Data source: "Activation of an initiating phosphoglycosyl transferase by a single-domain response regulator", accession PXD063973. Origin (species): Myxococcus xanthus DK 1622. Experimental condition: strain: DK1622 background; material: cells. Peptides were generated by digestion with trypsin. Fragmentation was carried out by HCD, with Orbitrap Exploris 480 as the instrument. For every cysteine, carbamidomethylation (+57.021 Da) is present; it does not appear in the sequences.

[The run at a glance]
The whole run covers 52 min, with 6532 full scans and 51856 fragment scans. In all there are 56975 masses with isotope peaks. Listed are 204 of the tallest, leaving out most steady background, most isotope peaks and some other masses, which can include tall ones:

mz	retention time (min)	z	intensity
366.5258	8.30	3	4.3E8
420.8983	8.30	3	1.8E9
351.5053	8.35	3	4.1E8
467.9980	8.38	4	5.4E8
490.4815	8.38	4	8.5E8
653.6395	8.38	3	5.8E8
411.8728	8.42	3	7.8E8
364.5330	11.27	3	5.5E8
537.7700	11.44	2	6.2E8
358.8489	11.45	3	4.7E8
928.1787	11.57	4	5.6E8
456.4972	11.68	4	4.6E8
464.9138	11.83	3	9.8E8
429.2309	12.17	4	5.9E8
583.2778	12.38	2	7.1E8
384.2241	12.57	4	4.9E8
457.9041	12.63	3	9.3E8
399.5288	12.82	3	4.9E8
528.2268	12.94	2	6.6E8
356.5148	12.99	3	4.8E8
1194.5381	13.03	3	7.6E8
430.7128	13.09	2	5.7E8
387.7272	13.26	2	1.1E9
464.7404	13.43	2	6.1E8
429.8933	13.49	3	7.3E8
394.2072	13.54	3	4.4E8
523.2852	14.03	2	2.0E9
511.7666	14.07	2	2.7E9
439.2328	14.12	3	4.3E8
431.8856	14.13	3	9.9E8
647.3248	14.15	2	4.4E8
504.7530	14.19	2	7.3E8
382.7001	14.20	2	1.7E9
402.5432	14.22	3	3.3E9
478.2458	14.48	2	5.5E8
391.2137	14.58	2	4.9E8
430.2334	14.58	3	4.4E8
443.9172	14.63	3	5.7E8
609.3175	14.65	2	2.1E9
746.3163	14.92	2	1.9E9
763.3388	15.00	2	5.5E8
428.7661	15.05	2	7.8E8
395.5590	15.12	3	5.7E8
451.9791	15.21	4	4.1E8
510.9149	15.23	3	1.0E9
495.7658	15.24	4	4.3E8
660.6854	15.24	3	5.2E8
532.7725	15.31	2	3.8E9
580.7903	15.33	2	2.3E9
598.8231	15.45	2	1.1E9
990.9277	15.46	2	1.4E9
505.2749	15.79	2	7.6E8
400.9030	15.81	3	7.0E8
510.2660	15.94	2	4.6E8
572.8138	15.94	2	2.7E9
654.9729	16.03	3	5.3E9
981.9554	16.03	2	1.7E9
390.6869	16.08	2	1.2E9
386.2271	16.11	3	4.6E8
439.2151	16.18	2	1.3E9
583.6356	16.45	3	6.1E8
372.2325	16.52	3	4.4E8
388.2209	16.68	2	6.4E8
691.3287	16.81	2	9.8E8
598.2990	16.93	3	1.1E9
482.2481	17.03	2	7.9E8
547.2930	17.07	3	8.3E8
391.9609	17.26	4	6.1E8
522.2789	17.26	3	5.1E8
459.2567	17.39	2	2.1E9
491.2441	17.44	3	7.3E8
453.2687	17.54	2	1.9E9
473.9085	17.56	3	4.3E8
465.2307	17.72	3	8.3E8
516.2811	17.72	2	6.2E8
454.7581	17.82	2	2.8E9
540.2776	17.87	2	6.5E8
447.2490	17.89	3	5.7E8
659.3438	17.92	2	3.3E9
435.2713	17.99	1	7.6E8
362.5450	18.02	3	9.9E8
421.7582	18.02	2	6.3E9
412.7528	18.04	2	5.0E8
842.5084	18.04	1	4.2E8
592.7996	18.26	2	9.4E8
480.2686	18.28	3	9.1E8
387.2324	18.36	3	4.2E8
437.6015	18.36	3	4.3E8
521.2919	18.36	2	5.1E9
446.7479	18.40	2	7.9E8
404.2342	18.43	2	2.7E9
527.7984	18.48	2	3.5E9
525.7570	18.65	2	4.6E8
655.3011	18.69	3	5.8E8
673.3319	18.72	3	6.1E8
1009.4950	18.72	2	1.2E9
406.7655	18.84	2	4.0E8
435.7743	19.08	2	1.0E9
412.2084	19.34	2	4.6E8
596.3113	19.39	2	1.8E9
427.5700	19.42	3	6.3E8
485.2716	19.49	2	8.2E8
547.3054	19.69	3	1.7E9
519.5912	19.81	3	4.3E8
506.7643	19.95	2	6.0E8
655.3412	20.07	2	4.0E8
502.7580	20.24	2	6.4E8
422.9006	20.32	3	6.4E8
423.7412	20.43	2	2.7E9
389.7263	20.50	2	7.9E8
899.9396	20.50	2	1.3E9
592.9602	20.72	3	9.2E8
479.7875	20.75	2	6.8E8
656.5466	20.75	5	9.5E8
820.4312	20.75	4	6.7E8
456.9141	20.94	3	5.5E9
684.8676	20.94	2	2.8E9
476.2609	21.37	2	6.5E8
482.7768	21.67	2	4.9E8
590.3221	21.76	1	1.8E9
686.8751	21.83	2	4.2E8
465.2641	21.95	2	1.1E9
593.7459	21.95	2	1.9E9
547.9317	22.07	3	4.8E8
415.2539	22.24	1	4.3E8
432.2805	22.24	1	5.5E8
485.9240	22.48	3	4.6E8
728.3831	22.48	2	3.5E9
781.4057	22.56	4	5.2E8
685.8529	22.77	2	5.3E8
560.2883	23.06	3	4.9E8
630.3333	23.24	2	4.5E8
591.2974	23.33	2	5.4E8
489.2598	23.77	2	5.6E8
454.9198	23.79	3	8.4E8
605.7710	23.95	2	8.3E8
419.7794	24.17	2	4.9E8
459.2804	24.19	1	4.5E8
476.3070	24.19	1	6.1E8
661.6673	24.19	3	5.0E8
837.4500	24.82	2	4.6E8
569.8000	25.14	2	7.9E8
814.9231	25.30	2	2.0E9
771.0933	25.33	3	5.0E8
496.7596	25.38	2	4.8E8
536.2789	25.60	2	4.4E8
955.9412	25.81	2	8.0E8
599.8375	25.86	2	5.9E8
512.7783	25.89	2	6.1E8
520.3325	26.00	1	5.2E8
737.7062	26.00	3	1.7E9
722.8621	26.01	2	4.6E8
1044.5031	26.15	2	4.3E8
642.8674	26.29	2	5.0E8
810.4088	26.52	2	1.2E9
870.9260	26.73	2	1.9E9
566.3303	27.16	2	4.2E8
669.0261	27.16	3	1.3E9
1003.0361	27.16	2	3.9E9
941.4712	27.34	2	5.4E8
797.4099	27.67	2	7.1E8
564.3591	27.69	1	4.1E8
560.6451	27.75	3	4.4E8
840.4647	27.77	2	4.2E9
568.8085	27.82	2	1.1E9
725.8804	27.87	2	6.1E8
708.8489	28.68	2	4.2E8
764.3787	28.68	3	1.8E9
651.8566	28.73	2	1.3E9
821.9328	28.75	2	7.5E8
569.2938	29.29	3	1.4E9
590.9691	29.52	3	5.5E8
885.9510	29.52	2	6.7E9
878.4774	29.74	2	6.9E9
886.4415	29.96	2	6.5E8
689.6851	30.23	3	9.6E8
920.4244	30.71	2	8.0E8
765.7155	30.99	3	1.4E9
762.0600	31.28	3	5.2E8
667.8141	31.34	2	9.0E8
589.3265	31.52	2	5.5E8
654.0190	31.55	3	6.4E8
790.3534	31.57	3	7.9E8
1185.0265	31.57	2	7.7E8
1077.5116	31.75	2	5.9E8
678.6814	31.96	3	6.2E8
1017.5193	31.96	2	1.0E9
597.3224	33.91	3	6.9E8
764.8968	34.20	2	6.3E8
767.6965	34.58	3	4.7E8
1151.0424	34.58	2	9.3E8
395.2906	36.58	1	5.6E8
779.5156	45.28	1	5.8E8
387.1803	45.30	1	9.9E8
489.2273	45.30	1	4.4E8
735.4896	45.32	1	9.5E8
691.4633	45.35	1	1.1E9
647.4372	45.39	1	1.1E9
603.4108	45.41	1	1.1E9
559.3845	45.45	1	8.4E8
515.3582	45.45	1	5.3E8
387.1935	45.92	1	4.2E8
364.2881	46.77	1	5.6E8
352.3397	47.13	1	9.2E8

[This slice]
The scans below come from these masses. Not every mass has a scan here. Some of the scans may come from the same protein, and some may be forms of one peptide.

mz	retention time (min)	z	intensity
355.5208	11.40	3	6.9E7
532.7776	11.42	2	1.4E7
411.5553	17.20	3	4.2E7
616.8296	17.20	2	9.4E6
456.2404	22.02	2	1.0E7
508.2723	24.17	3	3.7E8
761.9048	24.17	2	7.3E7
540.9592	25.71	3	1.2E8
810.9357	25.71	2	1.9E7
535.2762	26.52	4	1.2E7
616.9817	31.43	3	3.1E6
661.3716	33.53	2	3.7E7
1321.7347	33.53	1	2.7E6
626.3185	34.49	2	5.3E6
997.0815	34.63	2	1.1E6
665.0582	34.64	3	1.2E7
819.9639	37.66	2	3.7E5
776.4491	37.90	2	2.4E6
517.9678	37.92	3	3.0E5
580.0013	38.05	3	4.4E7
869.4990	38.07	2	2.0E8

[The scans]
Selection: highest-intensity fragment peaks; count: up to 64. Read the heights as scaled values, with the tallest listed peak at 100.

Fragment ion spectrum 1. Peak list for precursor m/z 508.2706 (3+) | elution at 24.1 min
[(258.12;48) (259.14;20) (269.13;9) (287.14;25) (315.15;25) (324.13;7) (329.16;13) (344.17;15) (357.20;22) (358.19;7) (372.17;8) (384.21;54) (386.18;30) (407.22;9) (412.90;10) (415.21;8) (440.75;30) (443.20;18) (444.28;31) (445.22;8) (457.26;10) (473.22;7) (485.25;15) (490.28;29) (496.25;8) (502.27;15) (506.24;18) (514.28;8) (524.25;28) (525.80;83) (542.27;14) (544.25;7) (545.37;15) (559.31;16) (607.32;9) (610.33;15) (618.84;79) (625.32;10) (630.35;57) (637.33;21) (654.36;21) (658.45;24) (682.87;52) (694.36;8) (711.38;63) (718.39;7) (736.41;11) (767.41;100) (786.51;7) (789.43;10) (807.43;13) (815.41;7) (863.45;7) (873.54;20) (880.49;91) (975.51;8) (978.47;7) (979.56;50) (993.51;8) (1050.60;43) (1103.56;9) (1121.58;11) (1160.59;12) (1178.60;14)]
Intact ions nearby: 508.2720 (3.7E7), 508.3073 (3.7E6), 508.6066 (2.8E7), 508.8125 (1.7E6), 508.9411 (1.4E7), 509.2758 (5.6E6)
What each peak is:
mz,ion
767.41,y7
880.49,y8
525.80,y10 2+
618.84,y11 2+
711.38,y14 2+
630.35,y6
384.21,y7 2+
682.87,y13 2+
979.56,y9
258.12,int AW
1050.60,y10
444.28,y4
440.75,y8 2+
386.18,int GAWA
490.28,y9 2+
315.15,int GAW
287.14,b4
357.20,int WAV
654.36,y12 2+
259.14,a4
559.31,y5
610.33,y11-NH3 2+
502.27,precursor-H2O 3+
329.16,int AWA
625.32,b7-H2O
269.13,b4-H2O
372.17,int GGAW
445.22,a5
324.13,int HAD
544.25,b6
473.22,b5
Best hit: TGGAWAVIHADSLPK
Confidence: near certain, 99%
Also possible: none
Source protein: NADH-quinone oxidoreductase subunit C (nuoC, A0A4Y6CT84)

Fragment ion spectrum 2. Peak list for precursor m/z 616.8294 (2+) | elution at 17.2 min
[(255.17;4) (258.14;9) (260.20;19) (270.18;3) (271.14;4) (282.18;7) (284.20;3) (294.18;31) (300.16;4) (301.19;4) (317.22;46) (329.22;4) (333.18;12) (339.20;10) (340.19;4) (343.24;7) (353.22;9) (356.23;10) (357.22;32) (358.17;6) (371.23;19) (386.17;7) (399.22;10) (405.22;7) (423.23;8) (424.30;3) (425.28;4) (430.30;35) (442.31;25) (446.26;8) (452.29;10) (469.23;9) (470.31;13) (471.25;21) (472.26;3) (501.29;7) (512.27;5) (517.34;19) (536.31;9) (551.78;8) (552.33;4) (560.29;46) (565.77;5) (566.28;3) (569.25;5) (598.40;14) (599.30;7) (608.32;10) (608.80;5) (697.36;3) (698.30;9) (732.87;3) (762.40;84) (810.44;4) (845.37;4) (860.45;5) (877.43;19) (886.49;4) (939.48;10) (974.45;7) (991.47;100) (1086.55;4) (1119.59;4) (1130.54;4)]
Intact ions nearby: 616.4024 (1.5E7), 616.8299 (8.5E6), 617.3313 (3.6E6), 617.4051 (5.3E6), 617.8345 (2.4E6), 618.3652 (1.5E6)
What each peak is:
mz,ion
991.47,y8
762.40,y6
560.29,y9 2+
294.18,y2
471.25,b4
877.43,y7
333.18,y5 2+
356.23,b3
608.32,precursor-NH3 2+
339.20,b3-NH3
939.48,b8
469.23,int PELE
536.31,y4
423.23,y3
551.78,y9-NH3 2+
405.22,y3-H2O
974.45,y8-NH3
358.17,int KND
1086.55,b9
340.19,int PEL
810.44,b7
697.36,b6
Best hit: LKNDPELEFK
Confidence: near certain, 99%
Also possible: none
Source protein: NADH-quinone oxidoreductase subunit C (nuoC, A0A4Y6CT84)

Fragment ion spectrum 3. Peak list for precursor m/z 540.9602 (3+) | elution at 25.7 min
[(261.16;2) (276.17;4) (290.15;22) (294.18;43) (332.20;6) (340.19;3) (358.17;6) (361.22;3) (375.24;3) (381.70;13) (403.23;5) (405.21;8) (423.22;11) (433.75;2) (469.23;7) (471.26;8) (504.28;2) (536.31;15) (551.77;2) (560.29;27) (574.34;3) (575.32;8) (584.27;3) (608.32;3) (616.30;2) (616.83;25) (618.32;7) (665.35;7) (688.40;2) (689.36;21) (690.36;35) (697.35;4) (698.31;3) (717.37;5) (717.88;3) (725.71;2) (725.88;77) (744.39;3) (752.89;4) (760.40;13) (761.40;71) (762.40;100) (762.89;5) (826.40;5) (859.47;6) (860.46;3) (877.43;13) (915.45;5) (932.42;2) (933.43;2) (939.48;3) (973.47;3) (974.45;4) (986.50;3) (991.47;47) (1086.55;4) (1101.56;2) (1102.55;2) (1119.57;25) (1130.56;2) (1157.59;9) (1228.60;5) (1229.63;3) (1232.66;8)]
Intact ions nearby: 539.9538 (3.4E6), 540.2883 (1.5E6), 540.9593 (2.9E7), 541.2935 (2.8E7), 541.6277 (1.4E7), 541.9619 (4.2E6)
Relative to scan 2, the neutral mass is about 388.21 Da heavier. The peaks in common include that scan's y2, y3, y4, y6, y7, y8 and y9 2+. Shifted by that mass: that scan's b4 to 859.47 (b8 here).
What each peak is:
mz,ion
762.40,y6
725.88,y12 2+
761.40,y13 2+
991.47,y8
294.18,y2
690.36,y11 2+
560.29,y9 2+
1119.57,y9
616.83,y10 2+
290.15,int AAF
536.31,y4
381.70,y6 2+
877.43,y7
423.22,y3
1232.66,y10
471.26,int LKND
405.21,y3-H2O
665.35,y5
469.23,int PELE
332.20,int AFL
859.47,b8
717.37,y12-NH3 2+
403.23,int AAFL
276.17,y2-H2O
752.89,y13-NH3 2+
974.45,y8-NH3
939.48,b9-NH3
340.19,int PEL
744.39,y6-H2O
608.32,y10-NH3 2+
261.16,int FL
616.30,int PELEF
551.77,y9-NH3 2+
1101.56,y9-H2O
1102.55,y9-NH3
Best hit: VAAFLKNDPELEFK
Confidence: near certain, 99%
Also possible: none
Source protein: NADH-quinone oxidoreductase subunit C (nuoC, A0A4Y6CT84)

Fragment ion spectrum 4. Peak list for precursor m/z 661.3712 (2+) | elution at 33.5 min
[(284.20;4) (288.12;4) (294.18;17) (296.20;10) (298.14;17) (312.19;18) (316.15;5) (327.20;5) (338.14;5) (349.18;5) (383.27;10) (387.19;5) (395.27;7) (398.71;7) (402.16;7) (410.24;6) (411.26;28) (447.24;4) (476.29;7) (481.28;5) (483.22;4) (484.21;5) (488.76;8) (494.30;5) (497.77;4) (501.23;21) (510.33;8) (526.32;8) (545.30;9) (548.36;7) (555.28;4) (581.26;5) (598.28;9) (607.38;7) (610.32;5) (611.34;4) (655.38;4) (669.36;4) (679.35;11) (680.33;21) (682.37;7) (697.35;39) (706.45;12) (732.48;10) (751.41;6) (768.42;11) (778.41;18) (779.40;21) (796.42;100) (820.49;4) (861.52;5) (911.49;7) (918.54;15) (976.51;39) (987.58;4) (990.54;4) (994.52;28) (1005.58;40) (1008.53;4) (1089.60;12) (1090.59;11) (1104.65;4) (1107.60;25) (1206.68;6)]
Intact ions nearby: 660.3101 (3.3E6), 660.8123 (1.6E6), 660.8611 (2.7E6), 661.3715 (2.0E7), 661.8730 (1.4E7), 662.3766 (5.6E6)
What each peak is:
mz,ion
796.42,b8
976.51,b10-H2O
697.35,b7
994.52,b10
411.26,y4-H2O
1107.60,b11
779.40,b8-NH3
501.23,b5
680.33,b7-NH3
778.41,b8-H2O
312.19,int PTL
298.14,b3-H2O
294.18,int PTL-H2O
918.54,y9-NH3
706.45,y7-H2O
1089.60,b11-H2O
768.42,a8
679.35,b7-H2O
1090.59,b11-NH3
296.20,int PVV
598.28,b6
526.32,y5
402.16,int SEAN
607.38,y6-H2O
1206.68,b12
410.24,int NPVV
387.19,b4
316.15,b3
494.30,int PVVPT
484.21,b5-NH3
581.26,b6-NH3
483.22,b5-H2O
288.12,int SEA
669.36,a7
Best hit: VSEANPVVPTLVP
Confidence: near certain, 99%
Also possible: none
Source protein: NADH-quinone oxidoreductase subunit C (nuoC, A0A4Y6CT84)

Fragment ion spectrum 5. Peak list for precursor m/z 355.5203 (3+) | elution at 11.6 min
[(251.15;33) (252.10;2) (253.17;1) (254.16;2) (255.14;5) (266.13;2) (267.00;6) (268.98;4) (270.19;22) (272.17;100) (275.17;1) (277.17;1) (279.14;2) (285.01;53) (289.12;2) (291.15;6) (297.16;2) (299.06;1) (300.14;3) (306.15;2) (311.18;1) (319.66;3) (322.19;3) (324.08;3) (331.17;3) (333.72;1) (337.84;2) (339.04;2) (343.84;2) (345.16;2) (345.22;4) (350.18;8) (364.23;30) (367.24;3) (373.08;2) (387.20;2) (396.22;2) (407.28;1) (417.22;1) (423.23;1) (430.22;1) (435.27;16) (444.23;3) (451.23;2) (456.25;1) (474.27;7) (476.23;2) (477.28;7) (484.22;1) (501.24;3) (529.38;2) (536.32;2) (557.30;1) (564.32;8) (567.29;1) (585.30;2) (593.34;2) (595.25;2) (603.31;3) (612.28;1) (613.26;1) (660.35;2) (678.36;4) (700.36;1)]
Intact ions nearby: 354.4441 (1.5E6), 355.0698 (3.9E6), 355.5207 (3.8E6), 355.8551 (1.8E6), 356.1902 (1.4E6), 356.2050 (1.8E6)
What each peak is:
mz,ion
272.17,y2
251.15,b2
364.23,b3
435.27,b4
564.32,b5
255.14,y2-NH3
678.36,b6
501.24,y4
322.19,int HLA
451.23,int HLAE
254.16,y2-H2O
387.20,y3
660.35,b6-H2O
536.32,a5
484.22,y4-NH3
407.28,a4
613.26,y5-NH3
Best hit: LHLAENDPR
Confidence: near certain, 99%
Also possible: none
Source protein: NADH-quinone oxidoreductase subunit C (nuoC, A0A4Y6CT84)
Further peaks fit a co-eluting peptide: RLPPEEVAR (3+, m/z 356.20): b2 270.19, y3 345.22, b3 367.24, y4 474.27, b5 593.34, y5 603.31, y6 700.36

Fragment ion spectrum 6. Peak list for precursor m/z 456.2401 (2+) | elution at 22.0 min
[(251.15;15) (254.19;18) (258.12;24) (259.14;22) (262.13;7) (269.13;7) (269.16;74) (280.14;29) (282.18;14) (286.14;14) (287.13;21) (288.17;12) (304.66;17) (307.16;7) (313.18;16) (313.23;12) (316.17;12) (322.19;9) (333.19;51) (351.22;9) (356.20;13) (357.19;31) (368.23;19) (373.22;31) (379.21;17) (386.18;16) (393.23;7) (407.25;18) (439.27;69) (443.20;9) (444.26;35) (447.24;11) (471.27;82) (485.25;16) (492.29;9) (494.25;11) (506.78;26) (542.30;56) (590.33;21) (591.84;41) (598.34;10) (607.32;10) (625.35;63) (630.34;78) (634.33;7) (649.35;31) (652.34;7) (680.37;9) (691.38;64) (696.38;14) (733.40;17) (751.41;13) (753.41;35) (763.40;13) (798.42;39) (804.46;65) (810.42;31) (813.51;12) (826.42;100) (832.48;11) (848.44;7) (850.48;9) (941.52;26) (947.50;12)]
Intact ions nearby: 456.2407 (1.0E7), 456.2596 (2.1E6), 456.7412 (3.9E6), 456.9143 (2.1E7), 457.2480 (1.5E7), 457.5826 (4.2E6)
Against scan 1, this peptide measures about 611.32 Da lighter. Shared peaks include that scan's b4. Shifted by that mass, divided by the ion's charge: scan 1's y8 to 269.16 (y2 here), y9 to 368.23 (y3 here), y10 to 439.27 (y4 here), y11 2+ to 313.18 (y5 2+ here).
What each peak is:
mz,ion
269.16,y2
439.27,y4
625.35,y5
753.41,y7
810.42,y8
357.19,int WAV
259.14,a4
287.13,b4
368.23,y3
313.18,y5 2+
386.18,int GAWA
251.15,y2-H2O
696.38,y6
269.13,b4-H2O
Best hit: TGGAWAVIH
Confidence: near certain, 99%
Also possible: none
Source protein: NADH-quinone oxidoreductase subunit C (nuoC, A0A4Y6CT84)

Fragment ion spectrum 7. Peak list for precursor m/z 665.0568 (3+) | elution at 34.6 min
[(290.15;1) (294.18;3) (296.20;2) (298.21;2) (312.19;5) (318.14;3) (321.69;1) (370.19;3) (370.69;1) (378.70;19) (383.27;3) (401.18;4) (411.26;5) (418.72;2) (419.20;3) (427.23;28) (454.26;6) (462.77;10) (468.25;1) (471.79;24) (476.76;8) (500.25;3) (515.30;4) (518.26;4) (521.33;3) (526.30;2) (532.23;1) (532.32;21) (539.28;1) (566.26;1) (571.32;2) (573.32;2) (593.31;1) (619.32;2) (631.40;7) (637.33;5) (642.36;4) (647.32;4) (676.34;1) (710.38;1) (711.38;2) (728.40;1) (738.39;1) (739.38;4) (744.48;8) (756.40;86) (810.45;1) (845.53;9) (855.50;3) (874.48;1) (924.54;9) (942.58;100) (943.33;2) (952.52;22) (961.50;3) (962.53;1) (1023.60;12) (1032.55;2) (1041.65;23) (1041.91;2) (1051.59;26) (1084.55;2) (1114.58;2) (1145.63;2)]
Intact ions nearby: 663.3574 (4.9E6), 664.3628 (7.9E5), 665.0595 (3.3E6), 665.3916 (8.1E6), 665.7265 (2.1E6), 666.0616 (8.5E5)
What each peak is:
mz,ion
942.58,y8
756.40,b7
427.23,b8 2+
1051.59,b10
471.79,y8 2+
1041.65,y9
952.52,b9
532.32,y4
378.70,b7 2+
1023.60,a10
845.53,y7
476.76,b9 2+
744.48,y6
631.40,y5
312.19,int PTL
411.26,int VPTL
515.30,y4-NH3
642.36,b6
739.38,b7-NH3
294.18,int PTL-H2O
521.33,y9 2+
370.19,b7-NH3 2+
296.20,int PVV
418.72,b8-NH3 2+
526.30,b10 2+
571.32,b5
738.39,b7-H2O
321.69,b6 2+
468.25,b9-NH3 2+
Best hit: VRVSEANPVVPTLVPLFR
Confidence: near certain, 99%
Also possible: none
Source protein: NADH-quinone oxidoreductase subunit C (nuoC, A0A4Y6CT84)

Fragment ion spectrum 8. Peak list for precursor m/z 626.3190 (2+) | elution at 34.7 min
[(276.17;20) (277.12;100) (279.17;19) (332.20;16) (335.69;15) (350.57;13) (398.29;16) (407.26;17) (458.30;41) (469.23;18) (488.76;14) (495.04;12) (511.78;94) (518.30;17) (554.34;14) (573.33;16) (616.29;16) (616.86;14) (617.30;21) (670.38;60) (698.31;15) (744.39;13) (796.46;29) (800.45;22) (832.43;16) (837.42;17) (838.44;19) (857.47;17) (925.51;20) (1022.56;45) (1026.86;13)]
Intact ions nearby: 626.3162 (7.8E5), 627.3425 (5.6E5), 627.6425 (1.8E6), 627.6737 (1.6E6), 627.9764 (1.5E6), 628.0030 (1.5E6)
What each peak is:
mz,ion
511.78,y8 2+
1022.56,y8
796.46,y6
617.30,precursor-H2O 2+
925.51,y7
279.17,y2
469.23,int PELE
407.26,y3
518.30,int LEFK
554.34,y4
744.39,int PELEFK
Best hit: NDPELEFKLF
Confidence: near certain, 99%
Also possible: none
Source protein: NADH-quinone oxidoreductase subunit C (nuoC, A0A4Y6CT84)

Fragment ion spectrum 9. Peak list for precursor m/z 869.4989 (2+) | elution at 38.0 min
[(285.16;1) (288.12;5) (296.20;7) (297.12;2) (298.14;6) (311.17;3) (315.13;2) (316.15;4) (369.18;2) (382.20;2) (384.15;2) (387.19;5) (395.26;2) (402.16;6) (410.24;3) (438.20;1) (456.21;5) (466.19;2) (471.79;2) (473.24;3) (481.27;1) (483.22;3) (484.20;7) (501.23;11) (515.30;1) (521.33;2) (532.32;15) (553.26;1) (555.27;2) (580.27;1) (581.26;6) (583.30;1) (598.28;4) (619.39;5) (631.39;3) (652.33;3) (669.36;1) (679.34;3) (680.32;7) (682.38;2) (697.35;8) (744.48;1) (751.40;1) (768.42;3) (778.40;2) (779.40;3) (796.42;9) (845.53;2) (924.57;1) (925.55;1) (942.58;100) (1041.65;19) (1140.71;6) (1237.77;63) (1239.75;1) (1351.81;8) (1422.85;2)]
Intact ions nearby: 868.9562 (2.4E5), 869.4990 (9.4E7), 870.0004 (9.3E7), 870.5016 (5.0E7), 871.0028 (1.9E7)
Relative to scan 7, the neutral mass is about 255.17 Da lighter. Shared peaks include that scan's y4, y5, y6, y7, y8, y8 2+, y9 and y9 2+. Moved by the same mass: that scan's b5 to 316.15 (b3 here), b6 to 387.19 (b4 here), b7 to 501.23 (b5 here), b9 to 697.35 (b7 here), b10 to 796.42 (b8 here).
What each peak is:
mz,ion
942.58,y8
1237.77,y11
1041.65,y9
532.32,y4
501.23,b5
796.42,b8
1351.81,y12
697.35,b7
680.32,b7-NH3
296.20,int PVV
484.20,b5-NH3
1140.71,y10
402.16,int SEAN
581.26,b6-NH3
298.14,b3-H2O
387.19,b4
288.12,int SEA
619.39,y11 2+
598.28,b6
316.15,b3
473.24,a5
779.40,b8-NH3
410.24,int NPVV
483.22,b5-H2O
311.17,int NPV
631.39,y5
768.42,a8
679.34,b7-H2O
1422.85,y13
315.13,int EAN
297.12,int EAN-H2O
845.53,y7
471.79,y8 2+
369.18,b4-H2O
778.40,b8-H2O
521.33,y9 2+
515.30,y4-NH3
580.27,b6-H2O
669.36,a7
925.55,y8-NH3
744.48,y6
924.57,y8-H2O
Best hit: VSEANPVVPTLVPLFR
Confidence: near certain, 99%
Also possible: none
Source protein: NADH-quinone oxidoreductase subunit C (nuoC, A0A4Y6CT84)

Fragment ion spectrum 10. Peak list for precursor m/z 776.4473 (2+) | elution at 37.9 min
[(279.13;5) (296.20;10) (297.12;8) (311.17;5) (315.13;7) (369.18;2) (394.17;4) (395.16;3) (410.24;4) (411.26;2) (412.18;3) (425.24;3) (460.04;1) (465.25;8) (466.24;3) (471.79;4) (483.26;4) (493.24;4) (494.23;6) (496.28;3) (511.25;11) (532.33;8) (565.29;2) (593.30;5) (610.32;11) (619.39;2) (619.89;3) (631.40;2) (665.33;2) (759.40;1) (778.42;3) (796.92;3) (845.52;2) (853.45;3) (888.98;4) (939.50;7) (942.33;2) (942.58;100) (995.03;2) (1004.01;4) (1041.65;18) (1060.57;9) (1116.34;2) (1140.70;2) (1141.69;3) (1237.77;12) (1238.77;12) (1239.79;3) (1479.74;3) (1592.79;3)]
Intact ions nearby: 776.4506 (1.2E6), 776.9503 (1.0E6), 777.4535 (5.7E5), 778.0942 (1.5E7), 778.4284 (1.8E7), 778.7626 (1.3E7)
Against scan 9, this peptide measures about 186.10 Da lighter. Shared peaks include that scan's y5, y7, y8, y8 2+, y9, y10, y11 and y11 2+. Moved by the same mass: that scan's b5 to 315.13 (b3 here), b6 to 412.18 (b4 here), b7 to 511.25 (b5 here), b8 to 610.32 (b6 here).
What each peak is:
mz,ion
942.58,y8
1041.65,y9
1238.77,y11 isotope
1237.77,y11
610.32,b6
511.25,b5
296.20,int PVV
532.33,y4
297.12,b3-H2O
315.13,b3
494.23,b5-NH3
311.17,int NPV
593.30,b6-NH3
493.24,b5-H2O
483.26,a5
410.24,int NPVV
394.17,b4-H2O
471.79,y8 2+
412.18,b4
395.16,b4-NH3
619.89,y11 2+ isotope
619.39,y11 2+
845.52,y7
1140.70,y10
411.26,int VPTL
631.40,y5
Best hit: EANPVVPTLVPLFR
Confidence: near certain, 99%
Also possible: none
Source protein: NADH-quinone oxidoreductase subunit C (nuoC, A0A4Y6CT84)

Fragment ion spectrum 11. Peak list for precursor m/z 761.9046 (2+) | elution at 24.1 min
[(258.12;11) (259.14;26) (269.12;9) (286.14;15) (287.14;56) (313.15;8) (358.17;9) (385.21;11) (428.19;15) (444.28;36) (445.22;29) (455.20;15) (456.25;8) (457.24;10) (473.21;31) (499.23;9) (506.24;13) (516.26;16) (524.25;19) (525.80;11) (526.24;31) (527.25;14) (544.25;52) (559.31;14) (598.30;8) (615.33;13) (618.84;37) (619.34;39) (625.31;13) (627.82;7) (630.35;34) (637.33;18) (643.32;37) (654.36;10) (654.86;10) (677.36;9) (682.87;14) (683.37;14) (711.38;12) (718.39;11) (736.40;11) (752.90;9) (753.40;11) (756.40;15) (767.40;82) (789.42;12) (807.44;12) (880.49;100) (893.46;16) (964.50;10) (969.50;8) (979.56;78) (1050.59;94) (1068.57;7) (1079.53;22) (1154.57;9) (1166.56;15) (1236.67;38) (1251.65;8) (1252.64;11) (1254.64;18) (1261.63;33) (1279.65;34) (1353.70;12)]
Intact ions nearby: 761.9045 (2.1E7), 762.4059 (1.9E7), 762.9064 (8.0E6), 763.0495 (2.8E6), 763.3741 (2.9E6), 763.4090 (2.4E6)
The same neutral mass as scan 1, at another charge and at about the same time. The peaks in common include that scan's y8, y9, y10, y10 2+, y11 2+, y12 2+, y13 2+ and y14 2+.
What each peak is:
mz,ion
880.49,y8
1050.59,y10
767.40,y7
979.56,y9
287.14,b4
544.25,b6
619.34,y11 2+ isotope
1236.67,y11
618.84,y11 2+
643.32,b7
444.28,y4
630.35,y6
1279.65,b13
1261.63,b13-H2O
526.24,b6-H2O
473.21,b5
445.22,a5
259.14,a4
1079.53,b11
893.46,b9
516.26,a6
756.40,b8
1166.56,b12
455.20,b5-H2O
559.31,y5
683.37,y13 2+ isotope
682.87,y13 2+
615.33,a7
625.31,b7-H2O
711.38,y14 2+
753.40,precursor-H2O 2+ isotope
1252.64,a13 isotope
525.80,y10 2+
964.50,b10
654.86,y12 2+ isotope
654.36,y12 2+
752.90,precursor-H2O 2+
269.12,b4-H2O
1251.65,a13
Best hit: TGGAWAVIHADSLPK
Confidence: near certain, 99%
Also possible: none
Source protein: NADH-quinone oxidoreductase subunit C (nuoC, A0A4Y6CT84)

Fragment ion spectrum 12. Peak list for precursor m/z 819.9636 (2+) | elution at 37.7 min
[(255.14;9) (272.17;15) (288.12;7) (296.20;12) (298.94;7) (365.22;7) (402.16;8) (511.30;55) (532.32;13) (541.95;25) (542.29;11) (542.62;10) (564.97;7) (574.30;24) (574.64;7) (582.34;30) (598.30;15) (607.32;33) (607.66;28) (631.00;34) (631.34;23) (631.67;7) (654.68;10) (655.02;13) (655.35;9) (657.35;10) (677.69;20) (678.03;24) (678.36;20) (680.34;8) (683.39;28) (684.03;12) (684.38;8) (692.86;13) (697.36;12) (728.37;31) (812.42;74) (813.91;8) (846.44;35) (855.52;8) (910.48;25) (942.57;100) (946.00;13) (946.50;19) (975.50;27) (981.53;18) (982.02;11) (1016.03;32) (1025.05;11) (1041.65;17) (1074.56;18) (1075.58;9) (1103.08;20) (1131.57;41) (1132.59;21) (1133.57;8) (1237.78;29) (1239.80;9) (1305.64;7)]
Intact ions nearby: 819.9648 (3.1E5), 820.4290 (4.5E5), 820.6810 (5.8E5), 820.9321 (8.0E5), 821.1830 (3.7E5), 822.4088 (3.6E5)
Compared with scan 10, this peptide measures about 87.03 Da heavier. Recurring here: that scan's y4, y8, y9 and y11. Shifted by that mass: scan 10's b3 to 402.16 (b4 here), b6 to 697.36 (b7 here).
What each peak is:
mz,ion
942.57,y8
1237.78,y11
1041.65,y9
532.32,y4
697.36,b7
402.16,b4
680.34,b7-NH3
288.12,b3
Best hit: SEANPVVPTLVPLFR
Confidence: likely, 80%
Also possible: none
Source protein: NADH-quinone oxidoreductase subunit C (nuoC, A0A4Y6CT84), if the peptide is right

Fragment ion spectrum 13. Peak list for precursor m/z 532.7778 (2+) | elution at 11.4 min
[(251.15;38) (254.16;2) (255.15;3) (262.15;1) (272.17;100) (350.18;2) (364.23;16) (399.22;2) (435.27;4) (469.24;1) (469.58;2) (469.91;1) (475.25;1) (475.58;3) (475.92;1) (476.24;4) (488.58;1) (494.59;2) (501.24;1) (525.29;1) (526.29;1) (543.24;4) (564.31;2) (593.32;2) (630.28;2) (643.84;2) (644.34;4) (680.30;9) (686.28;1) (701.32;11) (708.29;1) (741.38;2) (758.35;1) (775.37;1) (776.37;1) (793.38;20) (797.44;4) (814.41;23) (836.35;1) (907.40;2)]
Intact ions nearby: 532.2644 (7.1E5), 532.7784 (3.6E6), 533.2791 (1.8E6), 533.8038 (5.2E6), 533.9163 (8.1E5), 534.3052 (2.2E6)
The same neutral mass as scan 5, in a different charge state and at about the same time. The peaks in common include scan 5's b2, b3, b4, b5, y2 and y4.
What each peak is:
mz,ion
272.17,y2
251.15,b2
814.41,y7
793.38,b7
364.23,b3
701.32,y6
476.24,y8 2+
435.27,b4
255.15,y2-NH3
564.31,b5
630.28,y5
254.16,y2-H2O
501.24,y4
775.37,b7-H2O
Best hit: LHLAENDPR
Confidence: near certain, 99%
Also possible: none
Source protein: NADH-quinone oxidoreductase subunit C (nuoC, A0A4Y6CT84)

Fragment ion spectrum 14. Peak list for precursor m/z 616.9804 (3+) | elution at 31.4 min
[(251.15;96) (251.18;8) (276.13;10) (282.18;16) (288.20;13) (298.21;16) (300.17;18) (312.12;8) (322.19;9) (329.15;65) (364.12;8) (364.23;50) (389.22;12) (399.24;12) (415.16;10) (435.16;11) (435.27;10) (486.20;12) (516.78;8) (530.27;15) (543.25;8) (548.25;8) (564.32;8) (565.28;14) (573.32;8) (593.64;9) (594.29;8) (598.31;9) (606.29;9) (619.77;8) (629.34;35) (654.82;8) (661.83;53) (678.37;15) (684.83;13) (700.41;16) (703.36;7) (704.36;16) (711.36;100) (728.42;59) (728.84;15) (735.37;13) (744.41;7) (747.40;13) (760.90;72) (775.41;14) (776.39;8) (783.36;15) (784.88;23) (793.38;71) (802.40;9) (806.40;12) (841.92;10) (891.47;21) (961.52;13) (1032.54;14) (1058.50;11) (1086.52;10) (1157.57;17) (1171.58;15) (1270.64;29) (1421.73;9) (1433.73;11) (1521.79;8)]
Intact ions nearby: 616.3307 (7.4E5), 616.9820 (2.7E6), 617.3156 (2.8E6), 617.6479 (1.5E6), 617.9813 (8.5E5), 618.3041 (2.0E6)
Relative to scan 13, this peptide measures about 784.38 Da heavier. Recurring here: scan 13's b2, b3, b4, b5 and b7.
What each peak is:
mz,ion
711.36,b12 2+
251.15,b2
760.90,b13 2+
793.38,b7
329.15,y2
661.83,b11 2+
364.23,b3
629.34,int PRFEV
530.27,int PRFE
678.37,b6
1171.58,y9
435.27,b4
322.19,int HLA
1421.73,b12
564.32,b5
Best hit: LHLAENDPRFEVVYF
Confidence: near certain, 99%
Also possible: none
Source protein: NADH-quinone oxidoreductase subunit C (nuoC, A0A4Y6CT84)

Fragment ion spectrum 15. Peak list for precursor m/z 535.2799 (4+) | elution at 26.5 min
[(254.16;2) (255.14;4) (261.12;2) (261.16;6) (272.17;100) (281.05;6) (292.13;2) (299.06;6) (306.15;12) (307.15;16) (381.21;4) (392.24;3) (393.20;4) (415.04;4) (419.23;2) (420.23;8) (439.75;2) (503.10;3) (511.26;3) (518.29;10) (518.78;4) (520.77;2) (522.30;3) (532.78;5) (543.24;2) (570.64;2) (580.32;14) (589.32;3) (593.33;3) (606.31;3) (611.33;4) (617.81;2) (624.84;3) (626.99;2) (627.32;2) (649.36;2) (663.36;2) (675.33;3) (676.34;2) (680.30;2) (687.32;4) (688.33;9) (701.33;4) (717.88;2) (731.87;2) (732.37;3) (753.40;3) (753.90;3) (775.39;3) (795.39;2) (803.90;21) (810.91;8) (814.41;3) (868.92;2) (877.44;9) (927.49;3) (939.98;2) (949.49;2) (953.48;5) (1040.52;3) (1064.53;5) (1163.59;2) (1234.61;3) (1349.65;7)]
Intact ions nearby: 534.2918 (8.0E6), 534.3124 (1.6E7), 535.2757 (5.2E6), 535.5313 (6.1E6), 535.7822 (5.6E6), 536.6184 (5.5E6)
Relative to scan 13, this peptide measures about 1073.55 Da heavier. The peaks in common include that scan's y2, y6 and y7.
What each peak is:
mz,ion
272.17,y2
518.29,b5
810.91,y14 2+
261.16,b2
1064.53,y9
532.78,y9 2+
255.14,y2-NH3
701.33,y6
753.90,y13 2+ isotope
814.41,y7
753.40,y13 2+
292.13,int FGS
254.16,y2-H2O
717.88,y12 2+
Best hit: LFGSIDAVDRLHLAENDPR
Confidence: very likely, 90%
Also possible: none
Source protein: NADH-quinone oxidoreductase subunit C (nuoC, A0A4Y6CT84)

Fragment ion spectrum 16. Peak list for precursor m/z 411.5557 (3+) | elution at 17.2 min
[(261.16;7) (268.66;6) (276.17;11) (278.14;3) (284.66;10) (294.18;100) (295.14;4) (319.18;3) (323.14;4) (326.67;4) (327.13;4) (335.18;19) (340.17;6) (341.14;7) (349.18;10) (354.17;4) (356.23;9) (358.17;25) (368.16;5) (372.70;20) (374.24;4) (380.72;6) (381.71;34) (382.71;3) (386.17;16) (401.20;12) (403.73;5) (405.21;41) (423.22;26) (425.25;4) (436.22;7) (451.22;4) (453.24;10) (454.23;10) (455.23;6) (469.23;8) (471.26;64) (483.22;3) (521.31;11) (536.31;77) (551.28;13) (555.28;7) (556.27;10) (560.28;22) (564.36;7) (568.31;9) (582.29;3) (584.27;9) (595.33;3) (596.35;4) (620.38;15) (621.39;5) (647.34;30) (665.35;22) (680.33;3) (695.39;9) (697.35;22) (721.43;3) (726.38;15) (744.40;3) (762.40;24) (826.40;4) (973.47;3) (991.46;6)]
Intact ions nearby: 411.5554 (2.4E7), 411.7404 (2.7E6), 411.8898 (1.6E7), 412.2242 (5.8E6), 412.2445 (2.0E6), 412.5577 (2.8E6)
The same neutral mass as scan 2, at another charge and at about the same time. The peaks in common include that scan's b3, b4, b6, y2, y3, y4, y6 and y9 2+.
What each peak is:
mz,ion
294.18,y2
536.31,y4
471.26,b4
405.21,y3-H2O
381.71,y6 2+
647.34,y5-H2O
423.22,y3
358.17,int KND
762.40,y6
697.35,b6
560.28,y9 2+
665.35,y5
372.70,y6-H2O 2+
551.28,b5-NH3
276.17,y2-H2O
349.18,b6 2+
284.66,b5 2+
453.24,b4-H2O
454.23,b4-NH3
356.23,b3
568.31,b5
469.23,int PELE
268.66,y4 2+
455.23,int KNDP
340.17,b6-H2O 2+
327.13,int NDP
680.33,b6-NH3
973.47,y8-H2O
744.40,y6-H2O
Best hit: LKNDPELEFK
Confidence: near certain, 99%
Also possible: none
Source protein: NADH-quinone oxidoreductase subunit C (nuoC, A0A4Y6CT84)

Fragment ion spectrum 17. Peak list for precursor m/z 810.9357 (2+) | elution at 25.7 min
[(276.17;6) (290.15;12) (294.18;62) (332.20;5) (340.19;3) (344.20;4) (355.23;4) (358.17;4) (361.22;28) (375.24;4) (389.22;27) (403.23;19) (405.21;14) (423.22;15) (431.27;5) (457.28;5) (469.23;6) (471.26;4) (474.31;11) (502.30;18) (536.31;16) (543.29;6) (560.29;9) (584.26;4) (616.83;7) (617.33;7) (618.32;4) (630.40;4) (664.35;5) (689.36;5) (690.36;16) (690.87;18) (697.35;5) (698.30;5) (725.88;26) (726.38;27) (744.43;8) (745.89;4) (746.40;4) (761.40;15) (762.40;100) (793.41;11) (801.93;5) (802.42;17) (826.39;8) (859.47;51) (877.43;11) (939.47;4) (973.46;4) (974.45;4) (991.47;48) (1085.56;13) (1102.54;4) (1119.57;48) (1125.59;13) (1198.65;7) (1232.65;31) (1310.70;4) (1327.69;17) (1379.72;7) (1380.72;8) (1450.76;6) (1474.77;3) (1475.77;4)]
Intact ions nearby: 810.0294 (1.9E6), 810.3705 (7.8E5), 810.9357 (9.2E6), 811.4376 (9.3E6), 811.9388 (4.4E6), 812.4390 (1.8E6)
The same neutral mass as scan 3, at another charge and at about the same time. Recurring here: scan 3's y8, y9, y9 2+, y10, y10 2+, y11 2+, y12 2+ and y13 2+.
What each peak is:
mz,ion
762.40,y6
294.18,y2
859.47,b8
991.47,y8
1119.57,y9
1232.65,y10
361.22,a4
726.38,y12 2+ isotope
389.22,b4
725.88,y12 2+
403.23,int AAFL
690.87,y11 2+ isotope
502.30,b5
802.42,precursor-NH3 2+
1327.69,b12
536.31,y4
690.36,y11 2+
423.22,y3
761.40,y13 2+
405.21,y3-H2O
1085.56,b10
290.15,int AAF
877.43,y7
474.31,a5
560.29,y9 2+
1380.72,y11 isotope
1198.65,b11
617.33,y10 2+ isotope
1379.72,y11
616.83,y10 2+
469.23,int PELE
543.29,b10 2+
1450.76,y12
276.17,y2-H2O
332.20,int AFL
801.93,precursor-H2O 2+
664.35,b12 2+
1102.54,y9-NH3
973.46,y8-H2O
358.17,int KND
974.45,y8-NH3
471.26,int LKND
630.40,b6
340.19,int PEL
Best hit: VAAFLKNDPELEFK
Confidence: near certain, 99%
Also possible: none
Source protein: NADH-quinone oxidoreductase subunit C (nuoC, A0A4Y6CT84)

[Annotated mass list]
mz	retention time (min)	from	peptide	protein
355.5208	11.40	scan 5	LHLAENDPR	nuoC
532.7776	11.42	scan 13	LHLAENDPR	nuoC
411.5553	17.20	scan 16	LKNDPELEFK	nuoC
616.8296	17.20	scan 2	LKNDPELEFK	nuoC
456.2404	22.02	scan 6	TGGAWAVIH	nuoC
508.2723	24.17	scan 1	TGGAWAVIHADSLPK	nuoC
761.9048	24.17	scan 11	TGGAWAVIHADSLPK	nuoC
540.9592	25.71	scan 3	VAAFLKNDPELEFK	nuoC
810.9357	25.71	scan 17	VAAFLKNDPELEFK	nuoC
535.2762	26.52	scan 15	LFGSIDAVDRLHLAENDPR	nuoC
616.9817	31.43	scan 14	LHLAENDPRFEVVYF	nuoC
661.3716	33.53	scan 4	VSEANPVVPTLVP	nuoC
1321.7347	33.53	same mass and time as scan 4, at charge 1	VSEANPVVPTLVP	nuoC
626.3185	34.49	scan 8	NDPELEFKLF	nuoC
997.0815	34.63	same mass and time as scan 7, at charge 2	VRVSEANPVVPTLVPLFR	nuoC
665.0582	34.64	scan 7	VRVSEANPVVPTLVPLFR	nuoC
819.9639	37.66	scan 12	SEANPVVPTLVPLFR (uncertain)	nuoC, if the peptide is right
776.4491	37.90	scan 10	EANPVVPTLVPLFR	nuoC
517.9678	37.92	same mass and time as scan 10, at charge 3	EANPVVPTLVPLFR	nuoC
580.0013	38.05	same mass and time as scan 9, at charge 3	VSEANPVVPTLVPLFR	nuoC
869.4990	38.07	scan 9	VSEANPVVPTLVPLFR	nuoC

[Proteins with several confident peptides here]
- Scans 1, 2, 3, 4, 5, 6, 7, 8, 9, 10, 11, 13, 14, 15, 16 and 17: 12 peptides of NADH-quinone oxidoreductase subunit C (nuoC, A0A4Y6CT84). These scans cover residues 20-73 and 87-104 of its 172 residues. Scan 12 may belong here too.